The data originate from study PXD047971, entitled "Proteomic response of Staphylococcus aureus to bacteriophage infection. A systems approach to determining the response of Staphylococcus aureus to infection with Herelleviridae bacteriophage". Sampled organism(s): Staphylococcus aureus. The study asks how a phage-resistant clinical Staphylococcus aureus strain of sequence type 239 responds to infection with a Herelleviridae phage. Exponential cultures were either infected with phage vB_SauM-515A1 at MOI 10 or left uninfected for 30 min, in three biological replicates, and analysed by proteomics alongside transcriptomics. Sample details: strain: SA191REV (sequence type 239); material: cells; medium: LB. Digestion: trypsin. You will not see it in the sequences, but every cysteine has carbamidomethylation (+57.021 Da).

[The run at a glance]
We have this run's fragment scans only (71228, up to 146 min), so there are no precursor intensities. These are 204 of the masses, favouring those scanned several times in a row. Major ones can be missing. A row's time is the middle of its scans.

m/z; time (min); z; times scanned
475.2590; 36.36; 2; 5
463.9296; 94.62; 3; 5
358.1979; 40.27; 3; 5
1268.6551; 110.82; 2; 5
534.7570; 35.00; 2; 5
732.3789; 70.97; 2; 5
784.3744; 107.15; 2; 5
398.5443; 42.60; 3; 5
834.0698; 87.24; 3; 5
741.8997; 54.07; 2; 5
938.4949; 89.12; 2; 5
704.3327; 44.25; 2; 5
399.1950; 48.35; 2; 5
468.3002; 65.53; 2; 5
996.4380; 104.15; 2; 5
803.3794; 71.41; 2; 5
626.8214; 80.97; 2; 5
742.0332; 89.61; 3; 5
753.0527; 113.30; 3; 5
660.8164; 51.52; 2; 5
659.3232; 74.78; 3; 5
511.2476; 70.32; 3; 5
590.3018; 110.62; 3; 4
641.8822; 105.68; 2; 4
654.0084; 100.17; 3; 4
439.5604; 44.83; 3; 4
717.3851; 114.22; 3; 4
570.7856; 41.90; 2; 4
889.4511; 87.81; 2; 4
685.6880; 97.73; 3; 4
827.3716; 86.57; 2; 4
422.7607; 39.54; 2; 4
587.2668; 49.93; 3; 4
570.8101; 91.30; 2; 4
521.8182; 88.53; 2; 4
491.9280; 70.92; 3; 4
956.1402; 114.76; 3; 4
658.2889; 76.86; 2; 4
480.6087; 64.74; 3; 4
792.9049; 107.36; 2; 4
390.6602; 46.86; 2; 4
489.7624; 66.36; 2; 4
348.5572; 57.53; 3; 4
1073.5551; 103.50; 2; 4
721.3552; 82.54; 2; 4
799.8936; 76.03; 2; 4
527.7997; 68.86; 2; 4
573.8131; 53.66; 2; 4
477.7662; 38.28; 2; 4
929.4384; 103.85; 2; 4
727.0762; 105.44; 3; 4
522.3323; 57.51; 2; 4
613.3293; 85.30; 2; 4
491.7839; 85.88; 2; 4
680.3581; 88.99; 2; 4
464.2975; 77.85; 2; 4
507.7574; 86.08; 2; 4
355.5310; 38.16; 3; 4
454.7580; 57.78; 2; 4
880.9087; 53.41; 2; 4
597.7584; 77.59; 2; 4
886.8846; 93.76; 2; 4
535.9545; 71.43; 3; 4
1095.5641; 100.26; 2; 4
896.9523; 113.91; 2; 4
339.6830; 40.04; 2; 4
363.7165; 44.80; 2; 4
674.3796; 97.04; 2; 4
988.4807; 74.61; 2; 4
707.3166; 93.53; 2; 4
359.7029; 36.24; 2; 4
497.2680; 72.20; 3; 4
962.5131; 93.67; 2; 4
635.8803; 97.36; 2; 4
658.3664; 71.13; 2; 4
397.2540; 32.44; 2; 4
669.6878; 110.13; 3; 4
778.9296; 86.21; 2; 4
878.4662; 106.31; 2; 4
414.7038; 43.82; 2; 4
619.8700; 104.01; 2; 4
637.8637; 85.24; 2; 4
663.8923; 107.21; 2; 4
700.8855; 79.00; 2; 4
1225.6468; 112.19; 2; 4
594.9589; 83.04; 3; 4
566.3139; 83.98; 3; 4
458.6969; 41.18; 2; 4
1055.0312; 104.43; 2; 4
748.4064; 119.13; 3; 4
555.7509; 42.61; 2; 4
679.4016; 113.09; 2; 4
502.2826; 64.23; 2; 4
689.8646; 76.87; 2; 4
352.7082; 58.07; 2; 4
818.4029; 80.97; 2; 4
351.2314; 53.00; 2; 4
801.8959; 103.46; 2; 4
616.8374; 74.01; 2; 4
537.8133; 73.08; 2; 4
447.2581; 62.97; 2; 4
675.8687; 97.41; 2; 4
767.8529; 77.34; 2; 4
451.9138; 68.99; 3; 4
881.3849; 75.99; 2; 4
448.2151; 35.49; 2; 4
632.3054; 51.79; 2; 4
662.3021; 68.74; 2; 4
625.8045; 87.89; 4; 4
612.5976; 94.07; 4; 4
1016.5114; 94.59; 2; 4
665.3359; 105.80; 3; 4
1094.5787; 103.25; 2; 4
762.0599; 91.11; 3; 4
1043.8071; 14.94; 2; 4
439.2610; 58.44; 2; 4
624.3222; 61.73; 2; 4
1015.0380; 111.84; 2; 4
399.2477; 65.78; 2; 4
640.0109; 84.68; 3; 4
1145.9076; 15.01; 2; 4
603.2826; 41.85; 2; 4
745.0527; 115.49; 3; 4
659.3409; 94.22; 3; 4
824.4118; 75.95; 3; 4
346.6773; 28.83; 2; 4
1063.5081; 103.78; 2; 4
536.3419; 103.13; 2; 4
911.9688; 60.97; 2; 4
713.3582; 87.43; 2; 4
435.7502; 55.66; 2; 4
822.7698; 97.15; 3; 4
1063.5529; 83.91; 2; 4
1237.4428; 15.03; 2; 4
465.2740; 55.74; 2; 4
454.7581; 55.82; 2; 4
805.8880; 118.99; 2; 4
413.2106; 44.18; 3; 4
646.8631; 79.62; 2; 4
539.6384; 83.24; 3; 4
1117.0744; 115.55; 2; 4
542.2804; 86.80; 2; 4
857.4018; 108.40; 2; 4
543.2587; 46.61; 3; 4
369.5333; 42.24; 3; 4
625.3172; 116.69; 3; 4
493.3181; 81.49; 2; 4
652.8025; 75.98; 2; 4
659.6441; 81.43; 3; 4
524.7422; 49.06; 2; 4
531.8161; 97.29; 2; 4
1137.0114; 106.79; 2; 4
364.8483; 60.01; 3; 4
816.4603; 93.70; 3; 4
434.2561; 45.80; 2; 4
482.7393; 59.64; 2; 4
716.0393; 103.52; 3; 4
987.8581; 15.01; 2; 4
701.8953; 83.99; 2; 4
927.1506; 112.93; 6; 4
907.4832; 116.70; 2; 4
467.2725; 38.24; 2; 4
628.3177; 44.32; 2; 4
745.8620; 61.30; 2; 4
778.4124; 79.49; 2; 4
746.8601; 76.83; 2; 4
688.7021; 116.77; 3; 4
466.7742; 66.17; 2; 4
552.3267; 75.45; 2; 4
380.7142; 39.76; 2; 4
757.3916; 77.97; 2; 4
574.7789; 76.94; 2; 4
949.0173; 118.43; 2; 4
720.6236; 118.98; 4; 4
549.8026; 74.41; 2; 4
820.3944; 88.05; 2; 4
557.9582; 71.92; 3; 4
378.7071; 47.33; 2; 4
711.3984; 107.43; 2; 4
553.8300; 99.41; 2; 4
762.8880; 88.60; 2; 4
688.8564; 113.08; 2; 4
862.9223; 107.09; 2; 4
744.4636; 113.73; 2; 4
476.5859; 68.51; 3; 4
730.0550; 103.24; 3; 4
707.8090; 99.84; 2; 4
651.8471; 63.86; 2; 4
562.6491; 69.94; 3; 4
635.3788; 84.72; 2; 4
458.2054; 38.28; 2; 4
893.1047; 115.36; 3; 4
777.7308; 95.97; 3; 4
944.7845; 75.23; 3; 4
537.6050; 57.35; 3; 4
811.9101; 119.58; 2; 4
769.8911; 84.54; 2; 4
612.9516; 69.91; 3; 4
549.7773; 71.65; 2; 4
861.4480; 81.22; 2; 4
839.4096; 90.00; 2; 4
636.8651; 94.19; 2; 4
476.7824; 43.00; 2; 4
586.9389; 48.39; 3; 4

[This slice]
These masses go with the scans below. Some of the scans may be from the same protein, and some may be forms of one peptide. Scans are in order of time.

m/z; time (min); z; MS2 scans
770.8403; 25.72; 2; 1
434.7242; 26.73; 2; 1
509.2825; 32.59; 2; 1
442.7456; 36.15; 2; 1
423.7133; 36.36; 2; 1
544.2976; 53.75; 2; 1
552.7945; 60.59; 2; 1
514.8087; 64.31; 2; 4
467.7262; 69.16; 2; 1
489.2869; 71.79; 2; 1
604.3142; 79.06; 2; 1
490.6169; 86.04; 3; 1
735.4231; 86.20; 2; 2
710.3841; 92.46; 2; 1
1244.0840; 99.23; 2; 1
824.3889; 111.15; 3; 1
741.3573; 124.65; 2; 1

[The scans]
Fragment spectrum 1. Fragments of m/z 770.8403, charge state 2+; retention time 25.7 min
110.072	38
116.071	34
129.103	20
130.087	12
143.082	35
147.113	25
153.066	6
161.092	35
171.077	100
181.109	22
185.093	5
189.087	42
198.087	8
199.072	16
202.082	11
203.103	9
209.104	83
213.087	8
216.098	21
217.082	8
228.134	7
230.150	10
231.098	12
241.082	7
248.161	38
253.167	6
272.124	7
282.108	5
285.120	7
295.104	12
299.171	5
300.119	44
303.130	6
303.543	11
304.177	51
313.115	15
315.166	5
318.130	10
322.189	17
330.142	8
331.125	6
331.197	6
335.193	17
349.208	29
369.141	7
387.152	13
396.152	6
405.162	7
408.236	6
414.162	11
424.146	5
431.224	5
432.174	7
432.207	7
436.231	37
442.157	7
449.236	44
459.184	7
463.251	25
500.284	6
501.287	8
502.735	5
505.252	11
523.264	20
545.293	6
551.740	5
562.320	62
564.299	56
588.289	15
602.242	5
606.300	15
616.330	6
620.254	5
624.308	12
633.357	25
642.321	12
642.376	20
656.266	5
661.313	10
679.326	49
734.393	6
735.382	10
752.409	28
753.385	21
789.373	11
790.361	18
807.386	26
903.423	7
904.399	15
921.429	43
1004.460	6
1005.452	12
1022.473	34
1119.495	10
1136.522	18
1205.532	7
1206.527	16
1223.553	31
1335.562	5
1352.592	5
Peak assignments:
129.10  y1-H2O
130.09  y1-NH3
147.11  y1
161.09  a2
171.08  b2-H2O
185.09  internal TT-H2O
189.09  b2
198.09  internal NT-H2O
199.07  internal ES-H2O
202.08  internal SN
203.10  internal TT
213.09  internal TE-H2O
216.10  internal NT
217.08  internal ES
230.15  y2-H2O
231.10  internal TE
248.16  y2
285.12  internal SNT-H2O
300.12  b3-H2O
303.13  internal SNT
313.12  internal ESN-H2O
318.13  b3
330.14  internal NTN
331.13  internal ESN
331.20  y3-H2O
349.21  y3
387.15  b4-H2O
405.16  b4
432.17  internal TESN
459.18  internal TNQD
463.25  y4
502.74  y9-H2O(2+)
564.30  y5
602.24  b6-H2O
620.25  b6
661.31  y6-H2O
679.33  y6
789.37  y7-H2O
790.36  y7-NH3
807.39  y7
903.42  y8-H2O
904.40  y8-NH3
921.43  y8
1004.46  y9-H2O
1005.45  y9-NH3
1022.47  y9
1119.50  y10-NH3
1136.52  y10
1205.53  y11-H2O
1206.53  y11-NH3
1223.55  y11
1335.56  y12-NH3
1352.59  y12
Candidates:
1. STESNTNQDTNTTK - very high, 99%
Source protein: PepSY domain-containing protein (JX572_01760, A0A898CQY4)

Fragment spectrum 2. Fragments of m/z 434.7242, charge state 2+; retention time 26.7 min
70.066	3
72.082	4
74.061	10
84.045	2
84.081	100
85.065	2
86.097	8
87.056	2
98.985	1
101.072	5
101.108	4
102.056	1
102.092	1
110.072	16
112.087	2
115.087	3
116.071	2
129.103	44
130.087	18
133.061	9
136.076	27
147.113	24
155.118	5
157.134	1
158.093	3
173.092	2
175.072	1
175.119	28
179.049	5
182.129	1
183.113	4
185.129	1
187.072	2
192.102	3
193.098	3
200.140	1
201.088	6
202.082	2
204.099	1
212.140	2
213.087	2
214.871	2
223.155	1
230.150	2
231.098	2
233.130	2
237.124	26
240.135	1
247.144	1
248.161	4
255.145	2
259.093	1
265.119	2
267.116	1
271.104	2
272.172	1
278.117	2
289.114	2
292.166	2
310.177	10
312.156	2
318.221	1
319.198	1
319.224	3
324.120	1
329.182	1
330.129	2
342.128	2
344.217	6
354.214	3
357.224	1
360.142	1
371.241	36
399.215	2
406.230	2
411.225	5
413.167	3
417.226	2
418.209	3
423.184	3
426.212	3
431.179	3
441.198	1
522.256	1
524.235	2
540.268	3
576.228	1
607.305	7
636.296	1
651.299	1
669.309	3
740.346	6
Peak assignments:
74.06  immonium T
84.05  immonium E-H2O
84.08  immonium K-NH3
101.11  a1
102.06  immonium E
129.10  y1-H2O
130.09  y1-NH3
136.08  immonium Y
147.11  y1
182.13  b2-H2O
183.11  b2-NH3
200.14  b2
292.17  y2-H2O
310.18  y2
312.16  b3-NH3
329.18  b3
330.13  internal AEE
342.13  internal EET-H2O
360.14  internal EET
411.23  y3
426.21  precursor-NH3(2+)
431.18  internal AEET
441.20  b4-NH3
522.26  y4-H2O
540.27  y4
651.30  y5-H2O
669.31  y5
740.35  y6
Candidates:
1. KAEETYK - very high, 99%
Source protein: PepSY domain-containing protein (JX572_01760, A0A898CQY4)

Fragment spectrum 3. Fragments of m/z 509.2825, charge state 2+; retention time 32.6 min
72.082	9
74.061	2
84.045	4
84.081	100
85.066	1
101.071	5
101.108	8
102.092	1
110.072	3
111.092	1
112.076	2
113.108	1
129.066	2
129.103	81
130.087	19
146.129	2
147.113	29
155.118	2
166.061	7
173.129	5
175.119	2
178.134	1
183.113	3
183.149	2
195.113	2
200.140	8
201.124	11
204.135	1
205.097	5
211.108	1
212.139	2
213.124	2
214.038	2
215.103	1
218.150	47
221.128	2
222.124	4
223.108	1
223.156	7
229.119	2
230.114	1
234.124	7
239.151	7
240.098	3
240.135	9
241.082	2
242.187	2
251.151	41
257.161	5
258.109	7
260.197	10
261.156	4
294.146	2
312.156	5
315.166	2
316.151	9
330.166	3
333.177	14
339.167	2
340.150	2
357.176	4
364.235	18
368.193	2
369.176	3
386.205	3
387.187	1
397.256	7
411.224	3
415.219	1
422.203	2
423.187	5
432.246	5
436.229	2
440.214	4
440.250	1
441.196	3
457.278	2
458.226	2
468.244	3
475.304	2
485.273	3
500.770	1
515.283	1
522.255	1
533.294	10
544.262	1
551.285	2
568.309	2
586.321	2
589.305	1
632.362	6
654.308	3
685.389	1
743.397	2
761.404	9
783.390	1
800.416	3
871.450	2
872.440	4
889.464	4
Peak assignments:
72.08  immonium V
74.06  immonium T
84.05  immonium E-H2O
84.08  immonium K-NH3
101.07  immonium Q
101.11  a1
129.10  y1-H2O
130.09  y1-NH3
147.11  y1
200.14  y2-H2O
201.12  y2-NH3
218.15  y2
239.15  b2-H2O
240.14  b2-NH3
257.16  b2
312.16  internal EVT-H2O
315.17  y3-H2O
316.15  y3-NH3
330.17  internal EVT
333.18  y3
339.17  internal QEV-H2O
357.18  internal QEV
368.19  b3-H2O
369.18  b3-NH3
386.21  b3
387.19  internal TVDA
415.22  y4-NH3
432.25  y4
436.23  b8(2+)
457.28  a4
458.23  internal QEVT
468.24  b4-NH3
485.27  b4
500.77  precursor-NH3(2+)
515.28  y5-H2O
533.29  y5
568.31  b5-H2O
586.32  b5
632.36  y6
685.39  b6
743.40  y7-H2O
761.40  y7
783.39  b7-NH3
800.42  b7
871.45  b8
872.44  y8-NH3
889.46  y8
Candidates:
1. KQEVTVDAK - very high, 99%
Source protein: PepSY domain-containing protein (JX572_01760, A0A898CQY4)

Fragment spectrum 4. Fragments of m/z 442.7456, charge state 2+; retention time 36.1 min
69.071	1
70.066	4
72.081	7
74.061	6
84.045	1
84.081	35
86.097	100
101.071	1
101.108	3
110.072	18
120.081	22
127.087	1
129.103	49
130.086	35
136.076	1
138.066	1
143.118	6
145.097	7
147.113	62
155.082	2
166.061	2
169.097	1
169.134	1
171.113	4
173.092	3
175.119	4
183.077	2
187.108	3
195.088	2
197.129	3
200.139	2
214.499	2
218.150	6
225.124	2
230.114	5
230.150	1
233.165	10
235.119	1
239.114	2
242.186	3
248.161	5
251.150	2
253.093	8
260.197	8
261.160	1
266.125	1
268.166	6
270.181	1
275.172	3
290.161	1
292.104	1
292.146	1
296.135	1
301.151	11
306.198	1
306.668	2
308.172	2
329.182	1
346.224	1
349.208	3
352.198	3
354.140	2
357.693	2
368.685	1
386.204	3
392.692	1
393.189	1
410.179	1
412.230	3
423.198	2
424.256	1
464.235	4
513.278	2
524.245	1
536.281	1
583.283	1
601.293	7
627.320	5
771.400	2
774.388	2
Peak assignments:
74.06  immonium T
84.08  immonium K-NH3
86.10  immonium L/I
101.11  immonium K
110.07  immonium H
129.10  y1-H2O
130.09  y1-NH3
143.12  a2
147.11  y1
171.11  b2
230.15  y2-H2O
248.16  y2
251.15  internal IH
253.09  internal HD
292.15  y5-H2O(2+)
301.15  y5(2+)
308.17  internal GIH
349.21  y3
354.14  internal HDT
357.69  y6(2+)
386.20  y7(2+)
423.20  internal GIHD
464.24  y4
536.28  b5
583.28  y5-H2O
601.29  y5
771.40  y7
Candidates:
1. LGIHDTTK - very high, 99%
Source protein: ATP-binding cassette domain-containing protein (GO793_16710, A0A6B0BS66)

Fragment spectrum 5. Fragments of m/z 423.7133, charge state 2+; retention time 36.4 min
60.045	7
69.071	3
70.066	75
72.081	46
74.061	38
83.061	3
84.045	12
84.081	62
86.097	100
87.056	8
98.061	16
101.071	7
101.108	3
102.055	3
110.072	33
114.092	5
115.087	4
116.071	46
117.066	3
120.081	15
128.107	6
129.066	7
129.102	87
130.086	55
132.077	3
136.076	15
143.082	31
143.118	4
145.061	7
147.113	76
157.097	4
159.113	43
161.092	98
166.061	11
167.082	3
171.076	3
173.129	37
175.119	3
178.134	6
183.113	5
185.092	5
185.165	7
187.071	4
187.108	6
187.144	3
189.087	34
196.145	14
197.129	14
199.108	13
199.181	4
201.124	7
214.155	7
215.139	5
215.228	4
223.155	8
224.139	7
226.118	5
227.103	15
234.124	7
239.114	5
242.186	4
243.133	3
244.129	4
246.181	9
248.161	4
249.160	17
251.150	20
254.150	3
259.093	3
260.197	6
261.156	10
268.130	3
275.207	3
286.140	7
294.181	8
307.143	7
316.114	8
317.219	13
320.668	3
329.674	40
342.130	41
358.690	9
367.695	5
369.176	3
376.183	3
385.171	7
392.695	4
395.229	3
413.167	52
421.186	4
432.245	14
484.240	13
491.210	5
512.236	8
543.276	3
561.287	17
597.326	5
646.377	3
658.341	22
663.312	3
Peak assignments:
60.05  immonium S
70.07  immonium P
72.08  immonium V
74.06  a1
84.05  immonium E-H2O
84.08  immonium K-NH3
101.11  immonium K
102.06  immonium E
129.10  y1-H2O
130.09  y1-NH3
147.11  y1
161.09  a2
171.08  b2-H2O
189.09  b2
246.18  y2
268.13  b3-H2O
286.14  b3
316.11  internal EDA
317.22  y3
320.67  y6-H2O(2+)
329.67  y6(2+)
342.13  internal PED
413.17  internal PEDA
432.25  y4
512.24  internal PEDAV
543.28  y5-H2O
561.29  y5
658.34  y6
Candidates:
1. TSPEDAVK - very high, 99%
Source protein: PepSY domain-containing protein (JX572_01760, A0A898CQY4)

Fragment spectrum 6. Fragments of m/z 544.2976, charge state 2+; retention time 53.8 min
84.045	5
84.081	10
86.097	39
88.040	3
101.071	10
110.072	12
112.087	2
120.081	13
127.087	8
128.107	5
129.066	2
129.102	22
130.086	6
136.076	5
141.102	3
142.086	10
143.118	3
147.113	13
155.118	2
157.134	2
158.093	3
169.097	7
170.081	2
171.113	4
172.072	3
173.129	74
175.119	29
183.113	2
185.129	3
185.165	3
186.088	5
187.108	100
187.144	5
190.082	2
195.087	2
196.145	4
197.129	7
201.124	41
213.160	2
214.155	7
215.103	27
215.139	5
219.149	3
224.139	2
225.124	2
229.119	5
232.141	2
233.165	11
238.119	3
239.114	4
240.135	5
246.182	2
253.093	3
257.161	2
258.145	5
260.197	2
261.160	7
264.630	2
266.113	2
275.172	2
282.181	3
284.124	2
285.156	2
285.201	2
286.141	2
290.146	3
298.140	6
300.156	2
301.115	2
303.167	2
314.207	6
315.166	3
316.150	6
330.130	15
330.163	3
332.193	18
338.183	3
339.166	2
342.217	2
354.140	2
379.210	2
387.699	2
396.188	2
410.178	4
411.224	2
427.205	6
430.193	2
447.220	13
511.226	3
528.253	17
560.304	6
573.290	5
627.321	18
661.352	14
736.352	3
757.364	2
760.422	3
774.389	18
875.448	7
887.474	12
Peak assignments:
86.10  immonium L/I
88.04  immonium D
110.07  immonium H
112.09  immonium R-NH3
120.08  immonium F
158.09  y1-NH3
173.13  a2
175.12  y1
183.11  b2-H2O
201.12  b2
264.63  y4(2+)
290.15  y2
314.21  b3
338.18  internal VTH
354.14  internal THD
387.70  y6(2+)
410.18  y3-NH3
427.21  y3
511.23  y4-NH3
528.25  y4
627.32  y5
757.36  y6-NH3
774.39  y6
887.47  y7
Candidates:
1. TVLFVTHDR - very high, 99%
Source protein: ATP-binding cassette domain-containing protein (GO793_16710, A0A6B0BS66)

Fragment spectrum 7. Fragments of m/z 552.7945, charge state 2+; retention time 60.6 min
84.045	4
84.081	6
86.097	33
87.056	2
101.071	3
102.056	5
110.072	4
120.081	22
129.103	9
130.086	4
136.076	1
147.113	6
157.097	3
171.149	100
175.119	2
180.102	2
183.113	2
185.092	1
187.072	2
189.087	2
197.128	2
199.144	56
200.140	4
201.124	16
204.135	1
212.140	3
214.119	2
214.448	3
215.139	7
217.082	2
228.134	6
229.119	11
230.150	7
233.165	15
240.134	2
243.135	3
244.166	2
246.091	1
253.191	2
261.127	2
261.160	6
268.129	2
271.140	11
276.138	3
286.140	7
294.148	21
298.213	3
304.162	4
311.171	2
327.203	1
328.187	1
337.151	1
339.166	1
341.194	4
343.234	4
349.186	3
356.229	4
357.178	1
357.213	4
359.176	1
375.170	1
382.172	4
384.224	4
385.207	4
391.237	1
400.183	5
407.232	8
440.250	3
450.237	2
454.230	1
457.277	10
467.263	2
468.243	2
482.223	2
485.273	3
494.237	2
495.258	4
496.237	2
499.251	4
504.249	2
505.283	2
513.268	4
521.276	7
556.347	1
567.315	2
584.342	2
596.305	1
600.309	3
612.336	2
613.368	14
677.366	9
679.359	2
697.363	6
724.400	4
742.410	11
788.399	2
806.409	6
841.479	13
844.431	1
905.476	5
Peak assignments:
84.08  immonium K-NH3
86.10  immonium L/I
110.07  immonium H
120.08  immonium F
129.10  y1-H2O
130.09  y1-NH3
147.11  y1
204.14  y2
233.17  a2
261.16  b2
341.19  y3
349.19  y7(2+)
505.28  b4
600.31  y6
679.36  y7-H2O
697.36  y7
844.43  y8
Candidates:
1. FLFPSATHGK - very high, 99%
Source protein: ATP-binding cassette domain-containing protein (GO793_16710, A0A6B0BS66)
Probable co-eluting peptide: VVVEGVNIM[Oxidation]K (2+, m/z 552.31): b2 199.14, y2 294.15, b3 298.21, y3 407.23, y4 521.28, y6 677.37, y7 806.41, y8 905.48

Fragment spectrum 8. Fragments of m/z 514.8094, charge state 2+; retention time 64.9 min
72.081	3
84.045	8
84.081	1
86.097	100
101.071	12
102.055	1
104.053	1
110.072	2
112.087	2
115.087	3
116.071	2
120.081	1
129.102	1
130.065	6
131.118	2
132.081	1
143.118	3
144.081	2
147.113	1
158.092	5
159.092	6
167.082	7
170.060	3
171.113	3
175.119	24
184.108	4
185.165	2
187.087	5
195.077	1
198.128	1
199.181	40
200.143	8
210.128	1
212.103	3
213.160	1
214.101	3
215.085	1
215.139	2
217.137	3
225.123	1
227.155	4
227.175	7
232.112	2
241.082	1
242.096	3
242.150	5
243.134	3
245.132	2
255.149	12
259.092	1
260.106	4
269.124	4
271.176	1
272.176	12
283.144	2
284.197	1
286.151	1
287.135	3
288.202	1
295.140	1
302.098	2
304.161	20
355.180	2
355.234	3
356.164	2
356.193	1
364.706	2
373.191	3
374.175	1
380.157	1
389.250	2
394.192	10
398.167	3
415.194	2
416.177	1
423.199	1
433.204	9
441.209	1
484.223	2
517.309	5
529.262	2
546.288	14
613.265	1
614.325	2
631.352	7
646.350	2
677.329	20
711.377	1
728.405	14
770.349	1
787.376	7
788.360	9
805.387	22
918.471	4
Peak assignments: none made
Candidates: no reliable match

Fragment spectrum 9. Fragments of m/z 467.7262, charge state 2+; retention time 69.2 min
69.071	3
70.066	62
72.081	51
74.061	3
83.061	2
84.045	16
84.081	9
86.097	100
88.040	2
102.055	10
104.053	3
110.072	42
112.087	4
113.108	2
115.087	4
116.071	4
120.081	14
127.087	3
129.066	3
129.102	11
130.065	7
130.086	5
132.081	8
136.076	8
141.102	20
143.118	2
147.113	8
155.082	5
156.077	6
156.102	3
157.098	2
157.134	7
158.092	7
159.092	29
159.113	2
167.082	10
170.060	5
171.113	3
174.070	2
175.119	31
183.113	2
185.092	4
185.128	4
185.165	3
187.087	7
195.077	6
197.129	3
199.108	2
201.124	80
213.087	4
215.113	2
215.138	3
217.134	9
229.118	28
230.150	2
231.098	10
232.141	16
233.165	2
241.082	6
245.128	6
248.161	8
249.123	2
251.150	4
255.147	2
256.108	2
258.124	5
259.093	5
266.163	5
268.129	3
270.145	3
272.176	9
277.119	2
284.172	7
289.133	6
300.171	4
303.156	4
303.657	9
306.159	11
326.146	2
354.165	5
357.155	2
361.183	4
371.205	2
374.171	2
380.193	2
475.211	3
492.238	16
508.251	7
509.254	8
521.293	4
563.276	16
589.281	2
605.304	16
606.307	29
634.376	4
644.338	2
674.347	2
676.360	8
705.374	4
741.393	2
Peak assignments:
84.05  immonium E-H2O
86.10  immonium L/I
102.06  a1
104.05  immonium M
112.09  immonium R-NH3
158.09  y1-NH3
159.09  immonium W
175.12  y1
231.10  a2
241.08  b2-H2O
259.09  b2
289.13  y2-NH3
306.16  y2
354.17  b3-H2O
371.21  internal LAW
475.21  y3-NH3
492.24  y3
563.28  y4
676.36  y5
Candidates:
1. EELAWMR - very high, 98%
Source protein: ATP-binding cassette domain-containing protein (GO793_16710, A0A6B0BS66)

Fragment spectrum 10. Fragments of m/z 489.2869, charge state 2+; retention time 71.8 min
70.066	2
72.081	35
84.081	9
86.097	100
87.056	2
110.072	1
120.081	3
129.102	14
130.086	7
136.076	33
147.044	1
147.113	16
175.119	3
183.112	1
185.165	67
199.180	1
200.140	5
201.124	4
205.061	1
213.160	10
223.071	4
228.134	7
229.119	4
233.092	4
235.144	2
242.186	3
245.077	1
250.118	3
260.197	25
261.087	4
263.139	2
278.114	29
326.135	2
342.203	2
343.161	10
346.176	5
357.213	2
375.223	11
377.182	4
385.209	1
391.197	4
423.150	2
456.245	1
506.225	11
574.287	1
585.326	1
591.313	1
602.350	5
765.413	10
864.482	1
Peak assignments:
72.08  immonium V
84.08  immonium K-NH3
86.10  immonium L/I
87.06  immonium N
129.10  y1-H2O
130.09  y1-NH3
136.08  immonium Y
147.11  y1
185.17  a2
200.14  internal NI-CO
201.12  internal ID-CO
213.16  b2
228.13  internal NI
229.12  internal ID
235.14  internal VY-CO
242.19  y2-H2O
250.12  internal YN-CO
260.20  y2
263.14  internal VY
278.11  internal YN
342.20  internal IDL
343.16  internal NID
357.21  y3-H2O
375.22  y3
377.18  internal VYN
391.20  internal YNI
456.25  internal NIDL
506.23  internal YNID
585.33  y5-NH3
602.35  y5
765.41  y6
864.48  y7
Candidates:
1. LVYNIDLK - high, 90%
Source protein: PepSY domain-containing protein (JX572_01760, A0A898CQY4)

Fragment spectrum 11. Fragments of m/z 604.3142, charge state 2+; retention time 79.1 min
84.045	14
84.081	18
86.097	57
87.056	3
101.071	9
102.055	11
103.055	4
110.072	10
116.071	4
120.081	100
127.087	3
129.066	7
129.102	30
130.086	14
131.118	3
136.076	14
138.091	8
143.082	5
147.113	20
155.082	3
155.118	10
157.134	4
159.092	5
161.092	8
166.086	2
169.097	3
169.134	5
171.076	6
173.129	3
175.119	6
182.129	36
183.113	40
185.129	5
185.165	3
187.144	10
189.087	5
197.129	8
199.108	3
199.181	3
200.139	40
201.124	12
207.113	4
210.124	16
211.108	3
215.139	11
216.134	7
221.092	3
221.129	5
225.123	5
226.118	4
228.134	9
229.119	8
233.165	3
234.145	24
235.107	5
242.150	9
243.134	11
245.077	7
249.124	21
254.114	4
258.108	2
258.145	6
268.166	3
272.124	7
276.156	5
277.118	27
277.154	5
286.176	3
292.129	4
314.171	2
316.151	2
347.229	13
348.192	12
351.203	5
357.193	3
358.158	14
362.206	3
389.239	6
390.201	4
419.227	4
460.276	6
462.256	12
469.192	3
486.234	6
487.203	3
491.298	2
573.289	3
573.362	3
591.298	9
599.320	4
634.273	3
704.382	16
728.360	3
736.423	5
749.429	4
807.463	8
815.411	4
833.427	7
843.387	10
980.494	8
Peak assignments:
84.05  immonium E-H2O
84.08  immonium K-NH3
86.10  immonium L/I
101.07  a1
102.06  immonium E
120.08  immonium F
129.10  y1-H2O
130.09  y1-NH3
147.11  y1
173.13  internal LS-CO
183.11  internal LS-H2O
200.14  a2
201.12  internal LS
210.12  b2-H2O
211.11  b2-NH3
215.14  internal EL-CO
216.13  y2-H2O
225.12  internal EL-H2O
228.13  b2
229.12  internal DL
234.15  y2
243.13  internal EL
245.08  internal ED
249.12  internal FE-CO
277.12  internal FE
316.15  internal DLS
347.23  y3
357.19  b3-H2O
358.16  internal LED
390.20  internal FEL
462.26  y4
486.23  b4-H2O
487.20  internal ELED
573.29  y5-H2O
591.30  y5
599.32  b5-H2O
704.38  y6
728.36  b6-H2O
815.41  y7-H2O
833.43  y7
843.39  b7-H2O
980.49  y8
Candidates:
1. QVFELEDLSK - very high, 99%
Source protein: ATP-binding cassette domain-containing protein (GO793_16710, A0A6B0BS66)

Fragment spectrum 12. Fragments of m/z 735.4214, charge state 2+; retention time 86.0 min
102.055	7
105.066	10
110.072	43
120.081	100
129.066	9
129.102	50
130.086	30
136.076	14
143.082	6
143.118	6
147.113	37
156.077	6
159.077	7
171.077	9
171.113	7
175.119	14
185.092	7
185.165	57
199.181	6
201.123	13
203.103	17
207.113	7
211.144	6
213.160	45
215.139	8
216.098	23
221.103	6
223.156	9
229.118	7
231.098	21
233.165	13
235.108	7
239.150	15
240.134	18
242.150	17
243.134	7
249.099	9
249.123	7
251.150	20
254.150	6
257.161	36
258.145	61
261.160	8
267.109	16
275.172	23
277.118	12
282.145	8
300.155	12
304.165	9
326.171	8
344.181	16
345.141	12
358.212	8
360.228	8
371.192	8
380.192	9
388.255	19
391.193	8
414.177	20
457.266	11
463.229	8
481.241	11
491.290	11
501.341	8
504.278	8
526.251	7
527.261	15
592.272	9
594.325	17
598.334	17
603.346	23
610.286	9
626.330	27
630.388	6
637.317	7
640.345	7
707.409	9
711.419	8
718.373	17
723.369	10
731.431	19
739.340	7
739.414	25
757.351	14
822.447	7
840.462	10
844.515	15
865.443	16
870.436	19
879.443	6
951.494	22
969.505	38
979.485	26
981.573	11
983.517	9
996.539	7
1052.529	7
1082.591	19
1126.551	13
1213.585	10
Peak assignments:
102.06  immonium E
110.07  immonium H
120.08  immonium F
129.10  y1-H2O
130.09  y1-NH3
147.11  y1
185.17  a2
203.10  internal TE-CO
213.16  b2
215.14  internal LT
223.16  internal HL-CO
231.10  internal TE
233.17  internal LF-CO
242.15  internal IQ
243.13  internal EI
249.10  internal EH-H2O
249.12  internal FE-CO
251.15  internal HL
257.16  y2-H2O
258.15  y2-NH3
261.16  internal LF
267.11  internal EH
275.17  y2
277.12  internal FE
326.17  internal LTE-H2O
344.18  internal LTE
360.23  b3
380.19  internal EHL
388.26  y3
414.18  internal FEH
457.27  internal LTEI
481.24  internal EHLT
491.29  y8(2+)
501.34  y4
527.26  internal LFEH
598.33  b10(2+)
626.33  b5
630.39  y5
711.42  a6
731.43  y6
739.41  b6
822.45  b7-H2O
840.46  b7
844.52  y7
951.49  b8-H2O
969.51  b8
981.57  y8
1082.59  b9
Candidates:
1. VLFEHLTEIIQK - very high, 99%
Source protein: ATP-binding cassette domain-containing protein (GO793_16710, A0A6B0BS66)

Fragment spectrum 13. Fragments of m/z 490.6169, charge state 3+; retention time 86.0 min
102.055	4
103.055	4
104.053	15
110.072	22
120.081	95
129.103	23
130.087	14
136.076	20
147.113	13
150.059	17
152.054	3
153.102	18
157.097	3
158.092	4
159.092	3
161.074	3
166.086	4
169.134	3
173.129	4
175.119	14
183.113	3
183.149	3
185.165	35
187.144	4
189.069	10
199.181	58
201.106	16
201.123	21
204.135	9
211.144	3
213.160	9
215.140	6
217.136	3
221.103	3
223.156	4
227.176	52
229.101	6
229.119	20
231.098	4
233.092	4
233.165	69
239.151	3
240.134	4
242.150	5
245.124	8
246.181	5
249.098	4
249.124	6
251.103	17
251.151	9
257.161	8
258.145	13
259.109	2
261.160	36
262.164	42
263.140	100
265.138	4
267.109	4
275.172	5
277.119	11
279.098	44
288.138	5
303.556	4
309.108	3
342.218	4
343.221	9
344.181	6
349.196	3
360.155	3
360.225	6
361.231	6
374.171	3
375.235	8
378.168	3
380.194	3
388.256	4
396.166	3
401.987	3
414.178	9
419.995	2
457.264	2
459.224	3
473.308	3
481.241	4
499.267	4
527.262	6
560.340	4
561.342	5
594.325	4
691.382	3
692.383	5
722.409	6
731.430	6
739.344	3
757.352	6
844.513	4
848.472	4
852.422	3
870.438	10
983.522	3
Same neutral mass as scan 12, at another charge and at about the same time. Shared peaks include that scan's b2, b3, y1, y2, y3, y6 and y7.
Peak assignments:
102.06  immonium E
110.07  immonium H
120.08  immonium F
129.10  y1-H2O
130.09  y1-NH3
147.11  y1
185.17  a2
213.16  b2
257.16  y2-H2O
258.15  y2-NH3
275.17  y2
342.22  b3-H2O
344.18  internal LTE
360.23  b3
380.19  internal EHL
388.26  y3
396.17  internal FEH-H2O
414.18  internal FEH
457.26  internal LTEI
481.24  internal EHLT
527.26  internal LFEH
731.43  y6
844.51  y7
Candidates:
1. VLFEHLTEIIQK - very high, 99%
Source protein: ATP-binding cassette domain-containing protein (GO793_16710, A0A6B0BS66)

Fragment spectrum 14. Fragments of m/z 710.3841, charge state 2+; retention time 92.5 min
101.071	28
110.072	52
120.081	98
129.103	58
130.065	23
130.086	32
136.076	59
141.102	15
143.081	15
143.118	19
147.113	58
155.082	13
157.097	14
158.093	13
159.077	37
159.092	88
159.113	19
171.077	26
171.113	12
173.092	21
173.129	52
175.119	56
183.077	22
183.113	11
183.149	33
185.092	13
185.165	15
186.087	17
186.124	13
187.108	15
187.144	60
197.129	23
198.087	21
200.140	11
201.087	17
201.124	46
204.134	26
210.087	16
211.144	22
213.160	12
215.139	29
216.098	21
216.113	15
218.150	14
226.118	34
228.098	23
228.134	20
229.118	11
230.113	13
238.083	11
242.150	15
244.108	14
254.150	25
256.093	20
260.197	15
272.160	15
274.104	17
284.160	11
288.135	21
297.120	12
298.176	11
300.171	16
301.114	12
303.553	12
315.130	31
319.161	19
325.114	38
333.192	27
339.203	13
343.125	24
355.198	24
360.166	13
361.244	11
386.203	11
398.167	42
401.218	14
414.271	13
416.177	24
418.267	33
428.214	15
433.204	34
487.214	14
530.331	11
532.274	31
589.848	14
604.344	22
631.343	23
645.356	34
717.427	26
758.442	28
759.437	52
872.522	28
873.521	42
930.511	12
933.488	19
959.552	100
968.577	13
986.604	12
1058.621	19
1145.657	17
Peak assignments:
101.07  immonium Q
158.09  y1-NH3
175.12  y1
256.09  b3-H2O
274.10  b3
343.13  b4-H2O
530.33  y4
759.44  y6
872.52  y7
873.52  y7 M+1
959.55  y8
1058.62  y9
1145.66  y10
Candidates:
1. DGTSVSITQLLER via the M+1 peak - high, 90%
Source protein: ATP-binding cassette domain-containing protein (GO793_16710, A0A6B0BS66)

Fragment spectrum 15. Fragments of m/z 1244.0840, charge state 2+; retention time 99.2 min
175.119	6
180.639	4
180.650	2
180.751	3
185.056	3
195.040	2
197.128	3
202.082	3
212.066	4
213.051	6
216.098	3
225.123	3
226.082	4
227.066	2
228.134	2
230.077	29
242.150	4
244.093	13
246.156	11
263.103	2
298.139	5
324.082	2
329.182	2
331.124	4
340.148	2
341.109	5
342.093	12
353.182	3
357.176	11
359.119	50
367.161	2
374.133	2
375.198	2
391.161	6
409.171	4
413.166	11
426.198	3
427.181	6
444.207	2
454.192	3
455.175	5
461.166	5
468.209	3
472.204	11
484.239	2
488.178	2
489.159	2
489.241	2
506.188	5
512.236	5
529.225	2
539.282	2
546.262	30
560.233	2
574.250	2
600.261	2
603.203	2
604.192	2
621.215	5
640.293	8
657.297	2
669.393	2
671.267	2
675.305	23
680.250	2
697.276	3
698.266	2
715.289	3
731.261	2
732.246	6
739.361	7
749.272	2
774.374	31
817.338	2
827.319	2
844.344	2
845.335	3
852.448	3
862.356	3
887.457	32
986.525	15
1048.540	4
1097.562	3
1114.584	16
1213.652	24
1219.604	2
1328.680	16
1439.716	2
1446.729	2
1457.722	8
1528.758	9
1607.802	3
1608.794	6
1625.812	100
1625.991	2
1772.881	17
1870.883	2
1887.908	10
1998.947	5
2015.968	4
Peak assignments:
175.12  y1
216.10  a2
226.08  b2-H2O
227.07  b2-NH3
244.09  b2
329.18  a3
340.15  b3-NH3
341.11  internal NED-H2O
357.18  b3
359.12  internal NED
454.19  b4-NH3
472.20  internal DLNE
600.26  b5
697.28  b6-H2O
698.27  b6-NH3
715.29  b6
1772.88  y16
1870.88  y17-NH3
1887.91  y17
1998.95  y18-H2O
Candidates:
1. QDLNEDM[Oxidation]TVFDAVLSSDTTTLR - high, 90%
Source protein: ATP-binding cassette domain-containing protein (GO793_16710, A0A6B0BS66)
Probable co-eluting peptide: SGAIINLSSVVGAVGNPGQANYVATK (2+, m/z 1244.16): b7 669.39, y10 1048.54, y12 1219.60, y15 1446.73

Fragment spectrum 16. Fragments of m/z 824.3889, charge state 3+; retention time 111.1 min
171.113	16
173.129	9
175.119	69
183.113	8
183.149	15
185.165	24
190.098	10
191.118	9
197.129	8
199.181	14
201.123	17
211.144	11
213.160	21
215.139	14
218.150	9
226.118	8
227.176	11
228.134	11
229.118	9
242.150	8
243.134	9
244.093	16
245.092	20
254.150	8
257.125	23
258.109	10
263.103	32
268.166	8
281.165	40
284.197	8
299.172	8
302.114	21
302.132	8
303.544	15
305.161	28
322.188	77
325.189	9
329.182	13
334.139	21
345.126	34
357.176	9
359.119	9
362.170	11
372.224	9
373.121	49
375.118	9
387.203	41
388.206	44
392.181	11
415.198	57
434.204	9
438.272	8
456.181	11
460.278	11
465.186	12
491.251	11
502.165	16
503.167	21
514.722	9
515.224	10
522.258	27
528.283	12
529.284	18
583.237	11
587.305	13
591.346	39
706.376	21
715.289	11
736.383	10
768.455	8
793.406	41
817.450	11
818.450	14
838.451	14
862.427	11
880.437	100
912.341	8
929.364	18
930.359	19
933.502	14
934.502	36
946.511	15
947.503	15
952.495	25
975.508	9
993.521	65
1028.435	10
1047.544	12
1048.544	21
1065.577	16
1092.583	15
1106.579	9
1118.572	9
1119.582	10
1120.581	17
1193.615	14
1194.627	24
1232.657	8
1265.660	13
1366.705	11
Relative to scan 15, this peptide measures about 16.01 Da lighter. Recurring here: that scan's b2, b3, b6 and y1.
Peak assignments:
175.12  y1
244.09  b2
284.20  internal AVL
329.18  a3
334.14  internal FDA
357.18  b3
359.12  internal NED
362.17  internal VFD
372.22  y3-NH3
583.24  b5-NH3
591.35  y5
706.38  y6
715.29  b6
793.41  y7
862.43  y8-H2O
880.44  y8
929.36  b8-H2O
930.36  b8-NH3
975.51  y9-H2O
993.52  y9
1028.44  b9-H2O
1092.58  y10
Candidates:
1. QDLNEDMTVFDAVLSSDTTTLR - high, 90%
Source protein: ATP-binding cassette domain-containing protein (GO793_16710, A0A6B0BS66)

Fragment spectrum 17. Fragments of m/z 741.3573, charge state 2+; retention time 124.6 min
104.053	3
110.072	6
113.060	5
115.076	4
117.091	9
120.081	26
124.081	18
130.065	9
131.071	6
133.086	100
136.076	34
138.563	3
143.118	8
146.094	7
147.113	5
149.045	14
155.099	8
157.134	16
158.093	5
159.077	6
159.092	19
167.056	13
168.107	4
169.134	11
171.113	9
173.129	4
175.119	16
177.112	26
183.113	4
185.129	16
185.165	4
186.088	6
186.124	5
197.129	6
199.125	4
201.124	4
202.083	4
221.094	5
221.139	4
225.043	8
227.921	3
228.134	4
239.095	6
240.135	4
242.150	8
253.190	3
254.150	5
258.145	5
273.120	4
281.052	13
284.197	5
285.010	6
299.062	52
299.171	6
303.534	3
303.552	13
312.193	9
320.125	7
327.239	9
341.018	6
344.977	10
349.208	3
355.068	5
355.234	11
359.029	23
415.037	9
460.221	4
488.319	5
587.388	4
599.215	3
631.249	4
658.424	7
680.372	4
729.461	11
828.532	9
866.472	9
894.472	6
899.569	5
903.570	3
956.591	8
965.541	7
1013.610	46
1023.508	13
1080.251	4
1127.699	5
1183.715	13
Peak assignments: none made
Candidates: unidentified

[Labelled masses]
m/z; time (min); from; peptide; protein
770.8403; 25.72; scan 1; STESNTNQDTNTTK; PepSY domain-containing protein (A0A898CQY4)
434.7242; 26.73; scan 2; KAEETYK; PepSY domain-containing protein (A0A898CQY4)
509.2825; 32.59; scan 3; KQEVTVDAK; PepSY domain-containing protein (A0A898CQY4)
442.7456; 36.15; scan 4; LGIHDTTK; ATP-binding cassette domain-containing protein (A0A6B0BS66)
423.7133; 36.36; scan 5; TSPEDAVK; PepSY domain-containing protein (A0A898CQY4)
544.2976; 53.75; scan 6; TVLFVTHDR; ATP-binding cassette domain-containing protein (A0A6B0BS66)
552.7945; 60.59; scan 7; FLFPSATHGK; ATP-binding cassette domain-containing protein (A0A6B0BS66)
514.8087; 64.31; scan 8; unassigned; -
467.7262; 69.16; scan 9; EELAWMR; ATP-binding cassette domain-containing protein (A0A6B0BS66)
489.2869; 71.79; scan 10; LVYNIDLK; PepSY domain-containing protein (A0A898CQY4)
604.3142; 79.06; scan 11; QVFELEDLSK; ATP-binding cassette domain-containing protein (A0A6B0BS66)
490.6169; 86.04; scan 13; VLFEHLTEIIQK; ATP-binding cassette domain-containing protein (A0A6B0BS66)
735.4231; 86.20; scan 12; VLFEHLTEIIQK; ATP-binding cassette domain-containing protein (A0A6B0BS66)
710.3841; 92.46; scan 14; DGTSVSITQLLER via the M+1 peak; ATP-binding cassette domain-containing protein (A0A6B0BS66)
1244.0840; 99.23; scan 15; QDLNEDM[Oxidation]TVFDAVLSSDTTTLR; ATP-binding cassette domain-containing protein (A0A6B0BS66)
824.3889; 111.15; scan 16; QDLNEDMTVFDAVLSSDTTTLR; ATP-binding cassette domain-containing protein (A0A6B0BS66)
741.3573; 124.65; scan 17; unassigned; -

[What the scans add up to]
- Scans 1, 2, 3, 5 and 10: 5 peptides of PepSY domain-containing protein (JX572_01760, A0A898CQY4). These scans cover residues 30-43, 53-67, 159-166 and 171-179 of its 190 residues.
- Scans 4, 6, 7, 9, 11, 12, 13, 14, 15 and 16: 8 peptides of ATP-binding cassette domain-containing protein (GO793_16710, A0A6B0BS66). These scans cover residues 77-98, 148-155, 208-216, 268-274, 319-328, 334-345 and 416-438 of its 627 residues.